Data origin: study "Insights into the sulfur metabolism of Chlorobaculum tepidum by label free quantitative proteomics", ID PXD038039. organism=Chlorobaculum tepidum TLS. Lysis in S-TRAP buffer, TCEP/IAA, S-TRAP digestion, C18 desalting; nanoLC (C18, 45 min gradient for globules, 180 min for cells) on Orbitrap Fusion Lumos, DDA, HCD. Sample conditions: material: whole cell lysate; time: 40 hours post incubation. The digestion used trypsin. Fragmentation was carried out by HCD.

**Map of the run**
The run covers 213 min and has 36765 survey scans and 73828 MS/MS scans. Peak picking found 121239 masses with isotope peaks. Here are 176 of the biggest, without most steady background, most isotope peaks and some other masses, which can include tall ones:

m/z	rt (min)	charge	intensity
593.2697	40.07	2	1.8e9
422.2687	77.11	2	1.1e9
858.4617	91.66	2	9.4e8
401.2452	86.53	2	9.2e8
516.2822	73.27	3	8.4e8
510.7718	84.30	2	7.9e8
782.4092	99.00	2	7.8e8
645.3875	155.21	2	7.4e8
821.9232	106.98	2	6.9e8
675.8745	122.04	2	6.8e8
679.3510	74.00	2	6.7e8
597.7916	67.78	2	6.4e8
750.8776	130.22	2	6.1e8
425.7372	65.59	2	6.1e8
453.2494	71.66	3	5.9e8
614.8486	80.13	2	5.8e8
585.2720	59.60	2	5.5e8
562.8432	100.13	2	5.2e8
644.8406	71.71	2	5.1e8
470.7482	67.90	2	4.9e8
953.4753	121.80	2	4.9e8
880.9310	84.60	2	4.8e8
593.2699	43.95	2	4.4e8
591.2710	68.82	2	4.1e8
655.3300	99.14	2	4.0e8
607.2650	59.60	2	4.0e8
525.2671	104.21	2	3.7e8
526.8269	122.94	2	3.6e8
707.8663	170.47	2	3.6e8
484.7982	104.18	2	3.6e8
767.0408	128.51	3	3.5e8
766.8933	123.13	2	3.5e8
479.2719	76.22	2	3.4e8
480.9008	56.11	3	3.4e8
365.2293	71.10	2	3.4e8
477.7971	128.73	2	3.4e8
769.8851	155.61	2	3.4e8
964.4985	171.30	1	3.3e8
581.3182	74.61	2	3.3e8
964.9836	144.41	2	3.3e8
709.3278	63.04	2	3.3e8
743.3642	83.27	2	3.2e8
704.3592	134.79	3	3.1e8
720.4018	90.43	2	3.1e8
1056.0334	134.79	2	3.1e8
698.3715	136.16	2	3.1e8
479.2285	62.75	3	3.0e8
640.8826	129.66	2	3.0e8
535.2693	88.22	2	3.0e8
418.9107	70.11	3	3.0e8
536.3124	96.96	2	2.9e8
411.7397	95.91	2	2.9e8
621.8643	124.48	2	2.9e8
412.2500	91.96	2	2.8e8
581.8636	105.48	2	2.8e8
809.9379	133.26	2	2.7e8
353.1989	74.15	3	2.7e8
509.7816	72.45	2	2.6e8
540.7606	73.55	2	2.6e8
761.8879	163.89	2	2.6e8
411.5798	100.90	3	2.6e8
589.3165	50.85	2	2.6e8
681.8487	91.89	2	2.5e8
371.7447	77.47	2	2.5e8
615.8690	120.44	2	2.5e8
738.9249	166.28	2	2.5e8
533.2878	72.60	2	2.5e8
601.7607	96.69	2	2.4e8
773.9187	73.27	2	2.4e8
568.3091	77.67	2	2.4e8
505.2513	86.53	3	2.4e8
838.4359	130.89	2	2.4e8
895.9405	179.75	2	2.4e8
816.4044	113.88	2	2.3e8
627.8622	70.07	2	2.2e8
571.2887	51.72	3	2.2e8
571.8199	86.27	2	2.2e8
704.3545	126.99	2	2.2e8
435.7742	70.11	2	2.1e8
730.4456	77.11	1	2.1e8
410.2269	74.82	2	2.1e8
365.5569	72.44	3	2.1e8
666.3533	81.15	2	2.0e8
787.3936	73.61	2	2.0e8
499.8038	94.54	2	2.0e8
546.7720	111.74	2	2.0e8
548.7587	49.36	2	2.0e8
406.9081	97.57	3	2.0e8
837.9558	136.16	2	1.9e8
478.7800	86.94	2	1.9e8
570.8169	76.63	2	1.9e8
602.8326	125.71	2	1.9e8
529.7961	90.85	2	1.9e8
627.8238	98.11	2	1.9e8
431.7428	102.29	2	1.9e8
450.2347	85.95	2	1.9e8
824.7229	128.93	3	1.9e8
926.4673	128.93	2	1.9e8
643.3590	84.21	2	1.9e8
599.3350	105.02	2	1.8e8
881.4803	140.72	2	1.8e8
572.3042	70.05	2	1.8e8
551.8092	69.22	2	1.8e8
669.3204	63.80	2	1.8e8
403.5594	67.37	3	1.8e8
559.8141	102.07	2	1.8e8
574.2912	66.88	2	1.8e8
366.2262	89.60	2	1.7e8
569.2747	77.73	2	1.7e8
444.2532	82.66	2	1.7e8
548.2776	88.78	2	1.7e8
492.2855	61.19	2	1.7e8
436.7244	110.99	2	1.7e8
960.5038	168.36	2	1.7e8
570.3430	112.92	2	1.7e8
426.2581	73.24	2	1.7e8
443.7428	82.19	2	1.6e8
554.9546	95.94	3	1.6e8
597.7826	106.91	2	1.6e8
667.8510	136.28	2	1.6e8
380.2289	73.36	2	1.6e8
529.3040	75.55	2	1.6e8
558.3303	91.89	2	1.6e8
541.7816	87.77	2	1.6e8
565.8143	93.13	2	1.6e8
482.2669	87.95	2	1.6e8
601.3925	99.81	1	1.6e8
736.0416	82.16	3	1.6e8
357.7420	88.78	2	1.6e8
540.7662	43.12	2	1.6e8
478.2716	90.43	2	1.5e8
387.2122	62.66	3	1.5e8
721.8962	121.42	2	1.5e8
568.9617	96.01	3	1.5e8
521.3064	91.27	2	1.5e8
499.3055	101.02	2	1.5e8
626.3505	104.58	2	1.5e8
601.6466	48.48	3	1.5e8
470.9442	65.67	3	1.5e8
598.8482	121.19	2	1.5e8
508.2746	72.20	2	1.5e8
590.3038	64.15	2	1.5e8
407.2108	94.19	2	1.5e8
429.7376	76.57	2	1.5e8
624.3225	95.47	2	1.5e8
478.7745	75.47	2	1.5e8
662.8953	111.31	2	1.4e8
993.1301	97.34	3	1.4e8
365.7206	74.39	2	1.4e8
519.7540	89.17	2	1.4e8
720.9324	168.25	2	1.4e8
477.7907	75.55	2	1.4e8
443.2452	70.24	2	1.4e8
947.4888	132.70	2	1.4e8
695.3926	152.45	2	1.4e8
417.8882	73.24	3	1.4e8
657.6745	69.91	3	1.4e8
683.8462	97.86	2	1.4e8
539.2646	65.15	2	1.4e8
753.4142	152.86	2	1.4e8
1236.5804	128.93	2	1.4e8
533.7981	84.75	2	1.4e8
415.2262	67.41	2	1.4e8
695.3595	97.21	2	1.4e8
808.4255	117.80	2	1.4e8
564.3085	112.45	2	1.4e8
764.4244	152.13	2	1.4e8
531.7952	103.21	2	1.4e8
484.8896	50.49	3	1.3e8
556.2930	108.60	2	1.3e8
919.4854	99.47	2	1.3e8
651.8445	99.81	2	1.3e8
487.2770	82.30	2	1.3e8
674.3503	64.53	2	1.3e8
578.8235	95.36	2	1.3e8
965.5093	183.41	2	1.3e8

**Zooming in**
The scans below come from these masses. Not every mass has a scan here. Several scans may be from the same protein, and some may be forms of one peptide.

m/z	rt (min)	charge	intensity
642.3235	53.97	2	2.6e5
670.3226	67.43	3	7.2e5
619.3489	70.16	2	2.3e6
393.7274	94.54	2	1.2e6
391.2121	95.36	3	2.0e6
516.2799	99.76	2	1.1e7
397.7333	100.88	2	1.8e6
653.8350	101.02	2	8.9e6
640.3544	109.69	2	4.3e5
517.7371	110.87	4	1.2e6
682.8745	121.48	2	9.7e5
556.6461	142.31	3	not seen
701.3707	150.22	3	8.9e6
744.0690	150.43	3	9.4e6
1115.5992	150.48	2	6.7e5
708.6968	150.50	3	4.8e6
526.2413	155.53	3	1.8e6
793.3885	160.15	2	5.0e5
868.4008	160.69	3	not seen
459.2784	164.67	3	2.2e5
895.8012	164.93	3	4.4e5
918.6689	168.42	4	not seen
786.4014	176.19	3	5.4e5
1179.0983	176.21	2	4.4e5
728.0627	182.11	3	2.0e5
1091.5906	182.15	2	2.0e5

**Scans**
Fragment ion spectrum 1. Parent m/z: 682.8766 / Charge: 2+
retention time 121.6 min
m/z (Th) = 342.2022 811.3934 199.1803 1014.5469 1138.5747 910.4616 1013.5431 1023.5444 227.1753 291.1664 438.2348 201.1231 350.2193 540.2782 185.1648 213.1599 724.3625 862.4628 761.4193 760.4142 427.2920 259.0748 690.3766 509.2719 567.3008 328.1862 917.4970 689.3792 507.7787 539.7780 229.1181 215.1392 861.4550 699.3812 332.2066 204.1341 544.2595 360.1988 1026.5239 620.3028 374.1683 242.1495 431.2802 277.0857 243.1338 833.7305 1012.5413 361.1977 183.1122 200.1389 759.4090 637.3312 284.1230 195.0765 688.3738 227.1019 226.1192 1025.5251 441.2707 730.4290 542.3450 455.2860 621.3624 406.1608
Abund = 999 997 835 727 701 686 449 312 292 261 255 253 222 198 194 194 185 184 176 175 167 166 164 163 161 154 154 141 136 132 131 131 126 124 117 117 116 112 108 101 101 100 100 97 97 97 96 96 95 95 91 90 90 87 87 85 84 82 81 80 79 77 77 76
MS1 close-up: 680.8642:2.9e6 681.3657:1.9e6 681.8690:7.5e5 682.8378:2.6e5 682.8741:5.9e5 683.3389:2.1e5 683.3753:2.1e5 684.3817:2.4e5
Proposed peptide: ILDIVSSQAFSGK, probability 0.99
Protein: ABC transporter permease (CT0258, Q8KFR4)
Peak labels: 185.16 internal IV-28 | 199.18 a2 | 201.12 internal LD-28 | 204.13 y2 | 213.16 internal IV | 227.18 b2 | 229.12 internal LD | 291.17 y3 | 328.19 internal DIV | 342.20 b3 | 374.17 internal SSQA | 427.29 a4 | 438.23 y4 | 441.27 internal LDIV | 455.29 b4 | 509.27 y5 | 620.30 y6-17 | 637.33 y6 | 724.36 y7 | 811.39 y8 | 910.46 y9 | 1023.54 y10 | 1138.57 y11

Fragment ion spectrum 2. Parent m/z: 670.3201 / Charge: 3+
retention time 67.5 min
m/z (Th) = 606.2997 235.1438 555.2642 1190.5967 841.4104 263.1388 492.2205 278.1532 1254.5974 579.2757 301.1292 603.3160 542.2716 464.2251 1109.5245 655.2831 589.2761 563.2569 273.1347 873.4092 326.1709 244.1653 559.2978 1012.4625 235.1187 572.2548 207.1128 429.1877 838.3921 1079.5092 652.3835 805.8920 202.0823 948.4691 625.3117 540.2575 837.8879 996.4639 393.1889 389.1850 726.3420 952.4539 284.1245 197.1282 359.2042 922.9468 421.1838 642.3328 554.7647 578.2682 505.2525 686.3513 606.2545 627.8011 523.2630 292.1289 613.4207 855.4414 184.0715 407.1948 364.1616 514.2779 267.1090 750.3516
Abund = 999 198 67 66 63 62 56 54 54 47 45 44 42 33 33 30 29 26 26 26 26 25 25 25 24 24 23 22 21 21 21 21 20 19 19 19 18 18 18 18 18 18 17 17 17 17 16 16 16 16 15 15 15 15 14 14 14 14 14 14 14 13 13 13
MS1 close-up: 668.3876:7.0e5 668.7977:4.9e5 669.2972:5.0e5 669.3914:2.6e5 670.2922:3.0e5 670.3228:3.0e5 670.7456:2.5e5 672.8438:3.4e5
Proposed peptide: no peptide assigned

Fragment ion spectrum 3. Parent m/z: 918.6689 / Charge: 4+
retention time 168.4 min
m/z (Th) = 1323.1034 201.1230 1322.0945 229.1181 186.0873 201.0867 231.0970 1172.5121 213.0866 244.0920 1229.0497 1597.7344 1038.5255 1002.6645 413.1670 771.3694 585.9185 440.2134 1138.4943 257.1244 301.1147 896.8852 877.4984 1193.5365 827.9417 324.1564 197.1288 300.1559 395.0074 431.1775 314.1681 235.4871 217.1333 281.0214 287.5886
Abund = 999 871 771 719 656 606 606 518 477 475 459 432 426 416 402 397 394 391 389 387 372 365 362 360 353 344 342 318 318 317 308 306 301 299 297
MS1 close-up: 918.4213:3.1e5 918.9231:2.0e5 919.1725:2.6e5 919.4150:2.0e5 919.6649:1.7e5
Proposed peptide: unidentified

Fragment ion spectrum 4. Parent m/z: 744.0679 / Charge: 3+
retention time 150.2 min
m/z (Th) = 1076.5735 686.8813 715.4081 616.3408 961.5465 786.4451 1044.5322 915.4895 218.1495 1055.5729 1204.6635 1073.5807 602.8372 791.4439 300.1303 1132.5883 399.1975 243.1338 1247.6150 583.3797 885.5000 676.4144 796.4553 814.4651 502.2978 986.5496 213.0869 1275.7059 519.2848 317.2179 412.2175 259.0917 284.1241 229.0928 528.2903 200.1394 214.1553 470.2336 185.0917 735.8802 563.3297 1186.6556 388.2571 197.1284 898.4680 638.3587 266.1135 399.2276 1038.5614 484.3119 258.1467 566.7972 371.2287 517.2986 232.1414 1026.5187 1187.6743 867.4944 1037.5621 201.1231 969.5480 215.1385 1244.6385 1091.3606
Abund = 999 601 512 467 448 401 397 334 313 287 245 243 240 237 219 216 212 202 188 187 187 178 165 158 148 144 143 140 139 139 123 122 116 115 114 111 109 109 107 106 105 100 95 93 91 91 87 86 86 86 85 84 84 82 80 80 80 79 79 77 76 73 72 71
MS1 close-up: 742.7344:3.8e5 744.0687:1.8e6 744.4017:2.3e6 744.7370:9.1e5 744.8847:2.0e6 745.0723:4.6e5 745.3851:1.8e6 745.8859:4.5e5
Proposed peptide: KLEIVGSSATSIEEAVNNAVAK, probability 0.99
Protein: Dodecin (CT2229, Q8KAD4)
Peak labels: 200.14 y2-18 | 201.12 y2-17 | 215.14 internal LE-28 | 218.15 y2 | 229.09 internal NN | 243.13 internal LE | 259.09 internal EE | 300.13 internal NNA | 317.22 y3 | 371.23 b3 | 388.26 y4 | 399.20 internal AVNN | 399.23 b8-17^2 | 484.31 b4 | 502.30 y5 | 528.29 b11-18^2 | 583.38 b5 | 616.34 y6 | 715.41 y7 | 786.45 y8 | 796.46 b8-18 | 814.47 b8 | 867.49 b9-18 | 885.50 b9 | 898.47 y9-17 | 915.49 y9 | 986.55 b10 | 1026.52 y10-18 | 1044.53 y10 | 1055.57 b11-18 | 1073.58 b11 | 1186.66 b12 | 1244.64 y12

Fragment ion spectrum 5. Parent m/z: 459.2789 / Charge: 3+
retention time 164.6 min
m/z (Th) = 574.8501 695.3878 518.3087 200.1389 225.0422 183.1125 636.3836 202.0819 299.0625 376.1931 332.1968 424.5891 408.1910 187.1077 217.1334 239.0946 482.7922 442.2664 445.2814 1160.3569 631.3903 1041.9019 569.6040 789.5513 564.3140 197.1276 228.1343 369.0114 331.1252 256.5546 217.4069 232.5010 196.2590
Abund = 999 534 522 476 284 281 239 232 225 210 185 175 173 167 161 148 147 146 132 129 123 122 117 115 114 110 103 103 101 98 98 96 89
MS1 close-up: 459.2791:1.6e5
Proposed peptide: NLLALRPYLFR, probability 0.99
Protein: ABC transporter, ATP-binding protein (CT1501, Q8KCC2)
Peak labels: 200.14 a2 | 228.13 b2 | 482.79 y7^2 | 518.31 y8^2 | 574.85 y9^2 | 631.39 y10^2 | 695.39 y5

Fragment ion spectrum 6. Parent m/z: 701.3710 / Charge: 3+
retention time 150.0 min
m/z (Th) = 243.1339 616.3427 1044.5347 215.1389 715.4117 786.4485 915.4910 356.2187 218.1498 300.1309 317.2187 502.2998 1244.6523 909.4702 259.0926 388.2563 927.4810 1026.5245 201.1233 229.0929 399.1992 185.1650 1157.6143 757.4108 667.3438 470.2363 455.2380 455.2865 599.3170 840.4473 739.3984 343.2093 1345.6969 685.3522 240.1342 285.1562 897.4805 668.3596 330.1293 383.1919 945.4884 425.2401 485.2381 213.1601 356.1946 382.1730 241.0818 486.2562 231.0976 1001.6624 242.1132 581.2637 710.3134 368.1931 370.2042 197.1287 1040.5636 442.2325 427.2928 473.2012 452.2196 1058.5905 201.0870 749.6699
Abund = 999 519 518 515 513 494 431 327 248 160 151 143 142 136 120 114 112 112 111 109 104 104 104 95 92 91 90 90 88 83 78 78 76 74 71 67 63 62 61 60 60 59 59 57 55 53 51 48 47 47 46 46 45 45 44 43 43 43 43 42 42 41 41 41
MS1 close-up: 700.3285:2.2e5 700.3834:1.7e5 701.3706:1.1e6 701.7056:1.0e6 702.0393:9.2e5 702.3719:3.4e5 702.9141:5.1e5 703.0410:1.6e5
Against scan 4, the neutral mass is about 128.09 Da lighter. The peaks in common include scan 4's y4, y5, y6, y7, y8, y9, y10 and y12. Moved by the same mass: that scan's b3 to 243.13 (b2 here), b4 to 356.22 (b3 here), b5 to 455.29 (b4 here), b9 to 757.41 (b8 here), b11 to 945.49 (b10 here).
Proposed peptide: LEIVGSSATSIEEAVNNAVAK, probability 0.99
Protein: Dodecin (CT2229, Q8KAD4)
Peak labels: 185.17 internal IV-28 | 201.09 internal EA | 201.12 y2-17 | 213.16 internal IV | 215.14 a2 | 218.15 y2 | 229.09 internal NN | 231.10 internal EE-28 | 241.08 internal EE-18 | 243.13 b2 | 259.09 internal EE | 285.16 internal AVN | 300.13 internal NNA | 317.22 y3 | 330.13 internal EEA | 356.19 internal NAVA | 356.22 b3 | 388.26 y4 | 399.20 internal AVNN | 427.29 a4 | 455.29 b4 | 502.30 y5 | 599.32 y6-17 | 616.34 y6 | 668.36 b7-18 | 715.41 y7 | 739.40 b8-18 | 757.41 b8 | 786.45 y8 | 840.45 b9-18 | 897.48 y9-18 | 915.49 y9 | 927.48 b10-18 | 945.49 b10 | 1026.52 y10-18 | 1040.56 b11-18 | 1044.53 y10 | 1157.61 y11 | 1244.65 y12 | 1345.70 y13

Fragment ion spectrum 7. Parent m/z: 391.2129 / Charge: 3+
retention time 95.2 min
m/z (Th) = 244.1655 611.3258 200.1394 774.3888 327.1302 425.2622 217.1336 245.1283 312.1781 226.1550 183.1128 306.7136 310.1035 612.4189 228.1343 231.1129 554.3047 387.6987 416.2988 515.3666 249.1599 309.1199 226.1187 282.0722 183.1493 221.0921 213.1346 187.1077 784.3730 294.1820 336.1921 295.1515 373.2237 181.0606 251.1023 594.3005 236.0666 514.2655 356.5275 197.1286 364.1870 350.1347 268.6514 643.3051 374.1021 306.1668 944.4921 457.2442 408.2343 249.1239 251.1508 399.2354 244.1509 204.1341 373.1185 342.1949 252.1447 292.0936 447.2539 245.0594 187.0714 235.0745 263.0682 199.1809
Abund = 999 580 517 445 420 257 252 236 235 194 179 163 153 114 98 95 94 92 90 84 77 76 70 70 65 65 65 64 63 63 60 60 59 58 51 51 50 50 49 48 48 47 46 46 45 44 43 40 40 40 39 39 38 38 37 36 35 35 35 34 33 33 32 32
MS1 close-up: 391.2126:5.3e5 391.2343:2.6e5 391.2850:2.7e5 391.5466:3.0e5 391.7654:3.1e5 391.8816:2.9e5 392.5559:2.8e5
Proposed peptide: NLGLYGELHR, probability 0.99
Protein: Glycosyl transferase (CT0362, Q8KFG4)
Peak labels: 200.14 a2 | 213.13 y3^2 | 228.13 b2 | 268.65 y4-18^2 | 295.15 y2-17 | 306.17 y5^2 | 312.18 y2 | 350.13 internal YGE | 387.70 y6^2 | 408.23 y3-17 | 425.26 y3 | 554.30 y4 | 594.30 y5-17 | 611.33 y5 | 774.39 y6 | 944.49 y8

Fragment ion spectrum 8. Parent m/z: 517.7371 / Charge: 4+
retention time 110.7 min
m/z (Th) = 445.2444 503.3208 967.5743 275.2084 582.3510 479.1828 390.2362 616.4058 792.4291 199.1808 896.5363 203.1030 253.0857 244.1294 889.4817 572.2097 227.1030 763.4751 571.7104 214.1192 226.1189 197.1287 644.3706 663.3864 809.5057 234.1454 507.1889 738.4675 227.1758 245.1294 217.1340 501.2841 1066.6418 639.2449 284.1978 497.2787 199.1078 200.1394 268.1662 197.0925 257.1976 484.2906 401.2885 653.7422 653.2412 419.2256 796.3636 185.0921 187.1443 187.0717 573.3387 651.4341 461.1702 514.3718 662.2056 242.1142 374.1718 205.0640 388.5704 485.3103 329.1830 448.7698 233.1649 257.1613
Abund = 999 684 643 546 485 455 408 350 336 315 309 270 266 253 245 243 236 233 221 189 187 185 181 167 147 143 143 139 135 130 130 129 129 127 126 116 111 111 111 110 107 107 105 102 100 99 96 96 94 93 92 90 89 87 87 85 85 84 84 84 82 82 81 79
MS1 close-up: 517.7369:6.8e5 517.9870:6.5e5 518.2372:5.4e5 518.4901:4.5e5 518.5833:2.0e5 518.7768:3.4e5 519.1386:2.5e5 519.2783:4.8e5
Proposed peptide: unidentified

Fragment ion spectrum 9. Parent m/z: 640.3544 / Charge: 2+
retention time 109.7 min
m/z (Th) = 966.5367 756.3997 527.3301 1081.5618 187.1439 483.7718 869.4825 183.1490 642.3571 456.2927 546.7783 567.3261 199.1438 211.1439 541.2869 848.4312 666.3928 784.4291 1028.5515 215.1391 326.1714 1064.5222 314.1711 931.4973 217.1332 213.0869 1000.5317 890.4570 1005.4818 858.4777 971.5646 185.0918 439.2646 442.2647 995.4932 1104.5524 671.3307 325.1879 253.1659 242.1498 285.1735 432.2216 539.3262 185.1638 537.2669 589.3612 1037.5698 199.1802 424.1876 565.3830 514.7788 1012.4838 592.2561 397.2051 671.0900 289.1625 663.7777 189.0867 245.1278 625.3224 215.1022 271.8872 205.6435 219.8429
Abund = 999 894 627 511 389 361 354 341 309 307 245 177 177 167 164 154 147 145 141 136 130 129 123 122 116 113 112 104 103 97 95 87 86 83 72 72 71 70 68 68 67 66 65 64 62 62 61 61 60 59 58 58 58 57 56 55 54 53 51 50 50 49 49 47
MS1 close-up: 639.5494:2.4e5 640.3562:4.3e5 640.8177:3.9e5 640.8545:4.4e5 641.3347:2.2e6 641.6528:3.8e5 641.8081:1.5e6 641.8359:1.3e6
Proposed peptide: VVDPLNDAPLAR, probability 0.99
Protein: ABC transporter permease (CT0258, Q8KFR4)
Peak labels: 183.15 internal PL-28 | 185.09 internal DP-28 | 199.14 b2 | 211.14 internal PL | 213.09 internal DP | 215.10 internal VD | 314.17 b3 | 325.19 internal PLN | 326.17 internal DPL | 397.21 internal DAPL | 439.26 y4-17 | 456.29 y4 | 483.77 y9^2 | 527.33 y5 | 541.29 y10^2 | 642.36 y6 | 756.40 y7 | 869.48 y8 | 966.54 y9 | 1081.56 y10
Apparently also in the isolation window: M(+15.99)YLVNLGVSGGR (2+), giving 289.16 y3 | 424.19 b3 | 858.48 y9 | 971.56 y10

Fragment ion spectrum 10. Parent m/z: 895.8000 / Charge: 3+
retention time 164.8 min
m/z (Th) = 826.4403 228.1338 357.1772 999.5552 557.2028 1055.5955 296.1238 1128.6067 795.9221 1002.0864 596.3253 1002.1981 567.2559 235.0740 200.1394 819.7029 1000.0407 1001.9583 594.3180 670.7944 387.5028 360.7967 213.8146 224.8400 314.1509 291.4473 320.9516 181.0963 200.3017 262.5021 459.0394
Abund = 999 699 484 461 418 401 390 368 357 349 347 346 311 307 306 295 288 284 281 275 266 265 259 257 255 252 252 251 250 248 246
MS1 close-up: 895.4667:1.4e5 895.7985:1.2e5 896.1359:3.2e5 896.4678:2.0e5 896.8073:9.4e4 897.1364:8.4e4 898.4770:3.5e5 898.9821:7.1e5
Proposed peptide: unknown

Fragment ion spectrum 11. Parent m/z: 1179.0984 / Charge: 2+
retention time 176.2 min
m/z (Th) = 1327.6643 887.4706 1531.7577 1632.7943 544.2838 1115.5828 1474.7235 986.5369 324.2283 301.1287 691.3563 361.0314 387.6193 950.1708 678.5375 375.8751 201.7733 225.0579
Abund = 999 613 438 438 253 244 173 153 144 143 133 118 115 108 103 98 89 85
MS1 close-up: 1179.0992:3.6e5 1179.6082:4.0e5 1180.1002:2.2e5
Proposed peptide: WNTPLLTGFPDEVPVFPNSAR, probability 0.99
Protein: Apolipoprotein N-acyltransferase (lnt, Q8KCC4)
Peak labels: 301.13 b2 | 324.23 internal PLL | 544.28 y5 | 691.36 y6 | 887.47 y8 | 986.54 y9 | 1115.58 y10 | 1327.66 y12 | 1474.72 y13 | 1531.76 y14 | 1632.79 y15

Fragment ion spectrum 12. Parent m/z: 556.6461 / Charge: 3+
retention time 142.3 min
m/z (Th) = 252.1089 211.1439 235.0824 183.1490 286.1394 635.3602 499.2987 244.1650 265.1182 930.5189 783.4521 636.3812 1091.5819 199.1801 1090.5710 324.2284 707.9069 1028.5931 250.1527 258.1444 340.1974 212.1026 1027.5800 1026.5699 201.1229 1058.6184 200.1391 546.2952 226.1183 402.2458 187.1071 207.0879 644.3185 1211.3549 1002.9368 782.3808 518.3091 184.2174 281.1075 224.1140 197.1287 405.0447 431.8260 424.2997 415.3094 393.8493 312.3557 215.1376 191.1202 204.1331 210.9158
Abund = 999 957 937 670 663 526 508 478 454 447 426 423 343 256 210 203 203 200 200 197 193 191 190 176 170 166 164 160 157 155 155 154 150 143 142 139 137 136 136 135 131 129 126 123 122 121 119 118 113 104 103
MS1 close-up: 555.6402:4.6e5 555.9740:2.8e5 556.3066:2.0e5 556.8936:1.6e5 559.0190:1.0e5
Proposed peptide: DGLLPNKFFGVVHPK, probability 0.99
Protein: Amino acid permease (CT0923, Q8KDX1)
Peak labels: 244.17 y2 | 258.14 a3 | 286.14 b3 | 324.23 internal LLP | 340.20 internal PNK | 499.30 y13^3 | 635.36 y11^2 | 636.38 y6 | 783.45 y7 | 930.52 y8 | 1058.62 y9

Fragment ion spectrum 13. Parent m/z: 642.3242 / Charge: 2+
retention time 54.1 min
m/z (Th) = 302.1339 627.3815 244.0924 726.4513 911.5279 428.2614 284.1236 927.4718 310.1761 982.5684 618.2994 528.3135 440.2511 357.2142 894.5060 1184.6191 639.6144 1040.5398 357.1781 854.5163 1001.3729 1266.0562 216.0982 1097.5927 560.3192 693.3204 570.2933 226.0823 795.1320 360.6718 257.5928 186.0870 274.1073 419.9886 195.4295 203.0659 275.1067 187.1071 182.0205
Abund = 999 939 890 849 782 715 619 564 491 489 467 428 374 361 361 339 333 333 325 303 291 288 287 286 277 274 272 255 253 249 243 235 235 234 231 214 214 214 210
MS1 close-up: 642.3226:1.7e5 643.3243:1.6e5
Proposed peptide: NEITEHHIYK, probability 0.90
Protein: Rubrerythrin family protein (CT0830, Q8KE60)
Peak labels: 216.10 a2 | 226.08 b2-18 | 244.09 b2 | 310.18 y2 | 357.18 b3 | 560.32 y4 | 927.47 y7 | 1040.54 y8

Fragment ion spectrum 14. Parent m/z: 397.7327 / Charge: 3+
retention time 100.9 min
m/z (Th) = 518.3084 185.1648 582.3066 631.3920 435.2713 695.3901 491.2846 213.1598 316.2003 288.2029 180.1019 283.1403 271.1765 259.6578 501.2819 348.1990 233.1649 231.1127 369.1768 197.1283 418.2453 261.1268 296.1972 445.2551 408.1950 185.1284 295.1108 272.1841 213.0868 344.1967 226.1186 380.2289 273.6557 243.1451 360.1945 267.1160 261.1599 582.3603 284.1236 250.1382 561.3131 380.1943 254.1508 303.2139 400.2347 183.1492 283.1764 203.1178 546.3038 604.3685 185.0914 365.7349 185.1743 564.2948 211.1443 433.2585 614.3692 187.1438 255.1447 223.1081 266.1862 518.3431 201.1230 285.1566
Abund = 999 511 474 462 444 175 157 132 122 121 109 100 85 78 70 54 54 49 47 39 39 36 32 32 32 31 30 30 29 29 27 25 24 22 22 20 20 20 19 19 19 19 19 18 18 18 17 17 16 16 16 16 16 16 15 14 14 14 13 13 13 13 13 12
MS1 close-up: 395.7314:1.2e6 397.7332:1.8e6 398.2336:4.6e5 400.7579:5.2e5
Proposed peptide: no peptide assigned

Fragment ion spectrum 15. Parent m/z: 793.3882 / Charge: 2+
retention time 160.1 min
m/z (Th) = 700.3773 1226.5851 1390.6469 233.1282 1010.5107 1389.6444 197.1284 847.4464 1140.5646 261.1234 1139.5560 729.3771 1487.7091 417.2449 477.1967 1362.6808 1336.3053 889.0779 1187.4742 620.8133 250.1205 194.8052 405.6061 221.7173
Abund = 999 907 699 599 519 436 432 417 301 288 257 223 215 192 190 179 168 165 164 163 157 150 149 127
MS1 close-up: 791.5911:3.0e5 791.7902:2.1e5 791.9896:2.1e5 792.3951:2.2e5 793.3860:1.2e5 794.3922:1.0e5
Proposed peptide: VPYSEYFPWLER, probability 0.99
Protein: Apolipoprotein N-acyltransferase (lnt, Q8KCC4)
Peak labels: 197.13 b2 | 233.13 internal PY-28 | 261.12 internal PY | 417.24 y3 | 477.20 internal PYSE | 700.38 y5 | 847.45 y6 | 1010.51 y7 | 1139.56 y8 | 1140.56 y8 13C | 1226.59 y9 | 1389.64 y10 | 1390.65 y10 13C

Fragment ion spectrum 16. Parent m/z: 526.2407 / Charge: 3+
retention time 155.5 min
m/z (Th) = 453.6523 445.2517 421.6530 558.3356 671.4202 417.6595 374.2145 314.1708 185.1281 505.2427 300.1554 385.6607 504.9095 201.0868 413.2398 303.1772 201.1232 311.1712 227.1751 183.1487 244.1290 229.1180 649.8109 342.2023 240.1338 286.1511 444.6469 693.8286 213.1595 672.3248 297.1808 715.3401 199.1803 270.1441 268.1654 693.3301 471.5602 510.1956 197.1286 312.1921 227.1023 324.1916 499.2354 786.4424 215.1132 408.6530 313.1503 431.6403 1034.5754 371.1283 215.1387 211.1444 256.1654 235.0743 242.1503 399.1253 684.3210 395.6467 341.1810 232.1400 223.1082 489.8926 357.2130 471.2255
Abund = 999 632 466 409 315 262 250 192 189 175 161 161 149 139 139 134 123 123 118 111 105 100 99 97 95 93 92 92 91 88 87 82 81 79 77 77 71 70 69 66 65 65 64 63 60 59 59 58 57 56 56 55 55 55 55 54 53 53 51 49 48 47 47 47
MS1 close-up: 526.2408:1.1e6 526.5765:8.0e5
Proposed peptide: unknown

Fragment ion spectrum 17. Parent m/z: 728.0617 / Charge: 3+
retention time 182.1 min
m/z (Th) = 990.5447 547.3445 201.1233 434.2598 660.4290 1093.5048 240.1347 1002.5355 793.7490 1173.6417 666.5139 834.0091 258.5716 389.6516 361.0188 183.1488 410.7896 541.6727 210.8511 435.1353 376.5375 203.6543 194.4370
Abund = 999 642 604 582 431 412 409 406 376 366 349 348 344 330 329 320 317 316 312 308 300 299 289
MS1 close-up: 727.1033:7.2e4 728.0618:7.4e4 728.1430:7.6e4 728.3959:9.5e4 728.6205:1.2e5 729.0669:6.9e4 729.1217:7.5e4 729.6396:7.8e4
Proposed peptide: VTGIFFTGINAADNTILSSLK, probability 0.90
Protein: ABC transporter permease (CT0258, Q8KFR4)
Peak labels: 201.12 b2 | 240.13 b3-18 | 434.26 y4 | 547.34 y5 | 660.43 y6 | 990.54 y9

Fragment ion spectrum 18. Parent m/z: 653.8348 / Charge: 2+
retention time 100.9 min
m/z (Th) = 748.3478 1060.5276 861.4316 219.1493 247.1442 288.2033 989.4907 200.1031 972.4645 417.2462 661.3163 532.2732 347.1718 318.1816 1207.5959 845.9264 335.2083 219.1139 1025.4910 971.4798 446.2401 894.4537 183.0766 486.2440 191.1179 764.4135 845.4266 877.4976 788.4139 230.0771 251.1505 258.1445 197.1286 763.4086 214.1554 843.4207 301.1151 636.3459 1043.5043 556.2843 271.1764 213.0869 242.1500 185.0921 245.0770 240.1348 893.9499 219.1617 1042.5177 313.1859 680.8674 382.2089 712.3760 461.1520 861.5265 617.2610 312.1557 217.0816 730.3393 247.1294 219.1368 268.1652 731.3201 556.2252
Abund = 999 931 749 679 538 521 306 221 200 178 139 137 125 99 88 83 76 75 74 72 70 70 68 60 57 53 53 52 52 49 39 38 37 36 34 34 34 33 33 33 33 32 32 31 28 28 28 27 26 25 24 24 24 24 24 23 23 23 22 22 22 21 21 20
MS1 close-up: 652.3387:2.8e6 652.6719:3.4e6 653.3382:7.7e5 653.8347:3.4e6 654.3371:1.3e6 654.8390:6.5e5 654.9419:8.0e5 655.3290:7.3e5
Proposed peptide: VFAQISEDELR, probability 0.99
Protein: Rubrerythrin family protein (CT0830, Q8KE60)
Peak labels: 191.12 internal FA-28 | 200.10 internal AQ | 214.16 internal QI-28 | 217.08 internal SE | 219.11 internal FA | 219.15 a2 | 242.15 internal QI | 245.08 internal ED | 247.14 b2 | 271.18 y2-17 | 288.20 y2 | 313.19 internal AQI | 318.18 b3 | 347.17 internal FAQ | 417.25 y3 | 446.24 b4 | 461.15 internal SEDE | 486.24 y8-18^2 | 532.27 y4 | 661.32 y5 | 730.34 y6-18 | 731.32 y6-17 | 748.35 y6 | 843.42 y7-18 | 861.43 y7 | 971.48 y8-18 | 972.46 y8-17 | 989.49 y8 | 1042.52 y9-18 | 1043.50 y9-17 | 1060.53 y9 | 1207.60 y10

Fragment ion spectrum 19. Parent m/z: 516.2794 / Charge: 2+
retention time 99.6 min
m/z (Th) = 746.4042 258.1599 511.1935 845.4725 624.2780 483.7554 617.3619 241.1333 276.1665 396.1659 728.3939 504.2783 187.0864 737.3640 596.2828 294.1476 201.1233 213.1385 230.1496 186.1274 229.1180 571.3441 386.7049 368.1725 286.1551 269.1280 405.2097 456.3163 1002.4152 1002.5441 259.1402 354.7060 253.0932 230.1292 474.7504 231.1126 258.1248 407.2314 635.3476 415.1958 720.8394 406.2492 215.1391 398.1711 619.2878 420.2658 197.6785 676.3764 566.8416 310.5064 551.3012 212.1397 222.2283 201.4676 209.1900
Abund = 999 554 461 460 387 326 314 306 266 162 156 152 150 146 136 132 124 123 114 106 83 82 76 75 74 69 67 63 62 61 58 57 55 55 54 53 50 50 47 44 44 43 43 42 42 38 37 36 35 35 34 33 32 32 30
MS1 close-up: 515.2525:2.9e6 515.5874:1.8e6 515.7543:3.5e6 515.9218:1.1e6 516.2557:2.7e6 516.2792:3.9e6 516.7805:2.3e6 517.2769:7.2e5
Proposed peptide: WVELVETR, probability 0.99
Protein: Dodecin (CT2229, Q8KAD4)
Peak labels: 201.12 internal VE-28 | 229.12 internal VE | 258.16 a2 | 259.14 y2-17 | 276.17 y2 | 286.16 b2 | 405.21 y3 | 415.20 b3 | 504.28 y4 | 617.36 y5 | 728.39 y6-18 | 746.40 y6 | 845.47 y7

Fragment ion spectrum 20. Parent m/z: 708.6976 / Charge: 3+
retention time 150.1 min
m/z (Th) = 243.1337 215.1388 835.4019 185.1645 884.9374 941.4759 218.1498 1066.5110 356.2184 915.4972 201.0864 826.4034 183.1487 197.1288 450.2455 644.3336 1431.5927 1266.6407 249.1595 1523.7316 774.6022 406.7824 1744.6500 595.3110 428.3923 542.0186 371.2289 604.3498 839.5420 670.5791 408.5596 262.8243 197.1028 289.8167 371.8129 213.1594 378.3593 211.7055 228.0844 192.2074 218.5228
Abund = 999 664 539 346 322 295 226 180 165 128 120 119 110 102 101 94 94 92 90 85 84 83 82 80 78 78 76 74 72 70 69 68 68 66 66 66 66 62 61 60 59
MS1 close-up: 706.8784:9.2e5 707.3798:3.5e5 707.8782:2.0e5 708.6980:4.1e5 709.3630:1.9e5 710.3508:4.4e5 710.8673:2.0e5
Proposed peptide: LEIVGSSATSIEEAVNNAVAK with a sodium ion in place of a proton (+21.982 Da); the site is not settled, probability 0.40
Protein: Dodecin (CT2229, Q8KAD4), if the peptide is right
Peak labels: 185.16 internal IV-28 | 201.09 internal EA | 213.16 internal IV | 215.14 a2 | 218.15 y2 | 243.13 b2 | 356.22 b3 | 371.23 y4-17 | 826.40 y17-18^2 | 835.40 y17^2 | 884.94 y18^2 | 915.50 y9 | 941.48 y19^2 | 1066.51 y10 | 1266.64 y12

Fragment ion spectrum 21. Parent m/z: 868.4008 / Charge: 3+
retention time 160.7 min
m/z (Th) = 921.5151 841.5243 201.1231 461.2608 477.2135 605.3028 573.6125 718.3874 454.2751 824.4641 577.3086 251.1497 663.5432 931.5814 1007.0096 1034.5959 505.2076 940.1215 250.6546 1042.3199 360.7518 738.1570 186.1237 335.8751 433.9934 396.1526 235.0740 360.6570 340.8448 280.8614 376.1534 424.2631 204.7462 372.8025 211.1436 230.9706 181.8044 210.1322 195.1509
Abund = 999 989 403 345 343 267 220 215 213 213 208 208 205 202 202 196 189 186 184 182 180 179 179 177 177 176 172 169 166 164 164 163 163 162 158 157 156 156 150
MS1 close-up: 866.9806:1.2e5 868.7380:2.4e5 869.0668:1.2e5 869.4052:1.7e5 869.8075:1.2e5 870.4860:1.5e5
Proposed peptide: unidentified

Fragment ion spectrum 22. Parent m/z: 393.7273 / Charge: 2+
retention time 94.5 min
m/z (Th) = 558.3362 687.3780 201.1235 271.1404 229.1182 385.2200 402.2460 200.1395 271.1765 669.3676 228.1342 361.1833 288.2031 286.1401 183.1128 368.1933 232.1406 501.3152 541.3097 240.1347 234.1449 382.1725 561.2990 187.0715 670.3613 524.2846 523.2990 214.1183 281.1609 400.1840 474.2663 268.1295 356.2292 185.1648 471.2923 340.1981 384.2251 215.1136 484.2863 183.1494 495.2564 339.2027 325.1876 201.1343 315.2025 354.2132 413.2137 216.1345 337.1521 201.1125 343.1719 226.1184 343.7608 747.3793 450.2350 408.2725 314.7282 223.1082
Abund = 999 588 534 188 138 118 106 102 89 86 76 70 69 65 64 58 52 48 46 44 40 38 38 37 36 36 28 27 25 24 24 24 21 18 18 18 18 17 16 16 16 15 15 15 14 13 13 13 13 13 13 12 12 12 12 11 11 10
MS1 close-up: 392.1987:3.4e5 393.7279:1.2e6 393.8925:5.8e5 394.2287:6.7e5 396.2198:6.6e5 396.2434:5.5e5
Proposed peptide: GLDVVAGR, probability 0.45
Protein: Glycosyl transferase (CT0362, Q8KFG4), if the peptide is right
Peak labels: 215.11 y2-17 | 232.14 y2 | 268.13 b3-18 | 286.14 b3 | 385.22 precursor-17^2 | 402.25 y4 | 484.29 y5-17 | 501.32 y5
Apparently also in the isolation window: KSVVGFSLEGR (3+), giving 216.13 b2 | 315.20 b3 | 361.18 y3 | 471.29 b5 | 474.27 y4 | 561.30 y5

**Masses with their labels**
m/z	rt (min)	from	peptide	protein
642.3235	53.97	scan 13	NEITEHHIYK	Rubrerythrin family protein (Q8KE60)
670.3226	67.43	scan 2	unknown	-
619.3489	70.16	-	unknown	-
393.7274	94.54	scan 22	GLDVVAGR (only a guess)	Glycosyl transferase (Q8KFG4), if the peptide is right
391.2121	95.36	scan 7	NLGLYGELHR	Glycosyl transferase (Q8KFG4)
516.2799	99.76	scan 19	WVELVETR	Dodecin (Q8KAD4)
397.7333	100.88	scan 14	unknown	-
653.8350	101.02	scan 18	VFAQISEDELR	Rubrerythrin family protein (Q8KE60)
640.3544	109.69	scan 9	VVDPLNDAPLAR	ABC transporter permease (Q8KFR4)
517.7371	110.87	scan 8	unknown	-
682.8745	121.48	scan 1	ILDIVSSQAFSGK	ABC transporter permease (Q8KFR4)
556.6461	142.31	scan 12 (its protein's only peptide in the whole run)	DGLLPNKFFGVVHPK	Amino acid permease (Q8KDX1) (rests on one peptide)
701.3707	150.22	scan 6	LEIVGSSATSIEEAVNNAVAK	Dodecin (Q8KAD4)
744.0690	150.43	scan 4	KLEIVGSSATSIEEAVNNAVAK	Dodecin (Q8KAD4)
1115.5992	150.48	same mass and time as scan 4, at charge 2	KLEIVGSSATSIEEAVNNAVAK	Dodecin (Q8KAD4)
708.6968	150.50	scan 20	LEIVGSSATSIEEAVNNAVAK, carrying a sodium ion in place of a proton (+21.982 Da) at an undetermined site (only a guess)	Dodecin (Q8KAD4), if the peptide is right
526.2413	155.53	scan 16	unknown	-
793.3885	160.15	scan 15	VPYSEYFPWLER	lnt
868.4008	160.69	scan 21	unknown	-
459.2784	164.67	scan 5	NLLALRPYLFR	ABC transporter, ATP-binding protein (Q8KCC2)
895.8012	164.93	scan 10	unknown	-
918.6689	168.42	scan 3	unknown	-
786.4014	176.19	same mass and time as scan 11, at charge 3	WNTPLLTGFPDEVPVFPNSAR	lnt
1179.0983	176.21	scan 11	WNTPLLTGFPDEVPVFPNSAR	lnt
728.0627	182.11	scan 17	VTGIFFTGINAADNTILSSLK	ABC transporter permease (Q8KFR4)
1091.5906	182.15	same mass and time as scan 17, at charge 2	VTGIFFTGINAADNTILSSLK	ABC transporter permease (Q8KFR4)

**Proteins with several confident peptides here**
- Scans 1, 9 and 17: 3 peptides of ABC transporter permease (CT0258, Q8KFR4). These scans cover residues 103-115, 205-225 and 245-256 of its 422 residues.
- Scans 4, 6 and 19: 3 peptides of Dodecin (CT2229, Q8KAD4). These scans cover residues 8-29 and 39-46 of its 70 residues. Scan 20 may belong here too.
- Scans 11 and 15: 2 peptides of Apolipoprotein N-acyltransferase (lnt, Q8KCC4). These scans cover residues 300-320 and 362-373 of its 533 residues.
- Scans 13 and 18: 2 peptides of Rubrerythrin family protein (CT0830, Q8KE60). These scans cover residues 18-27 and 41-51 of its 291 residues.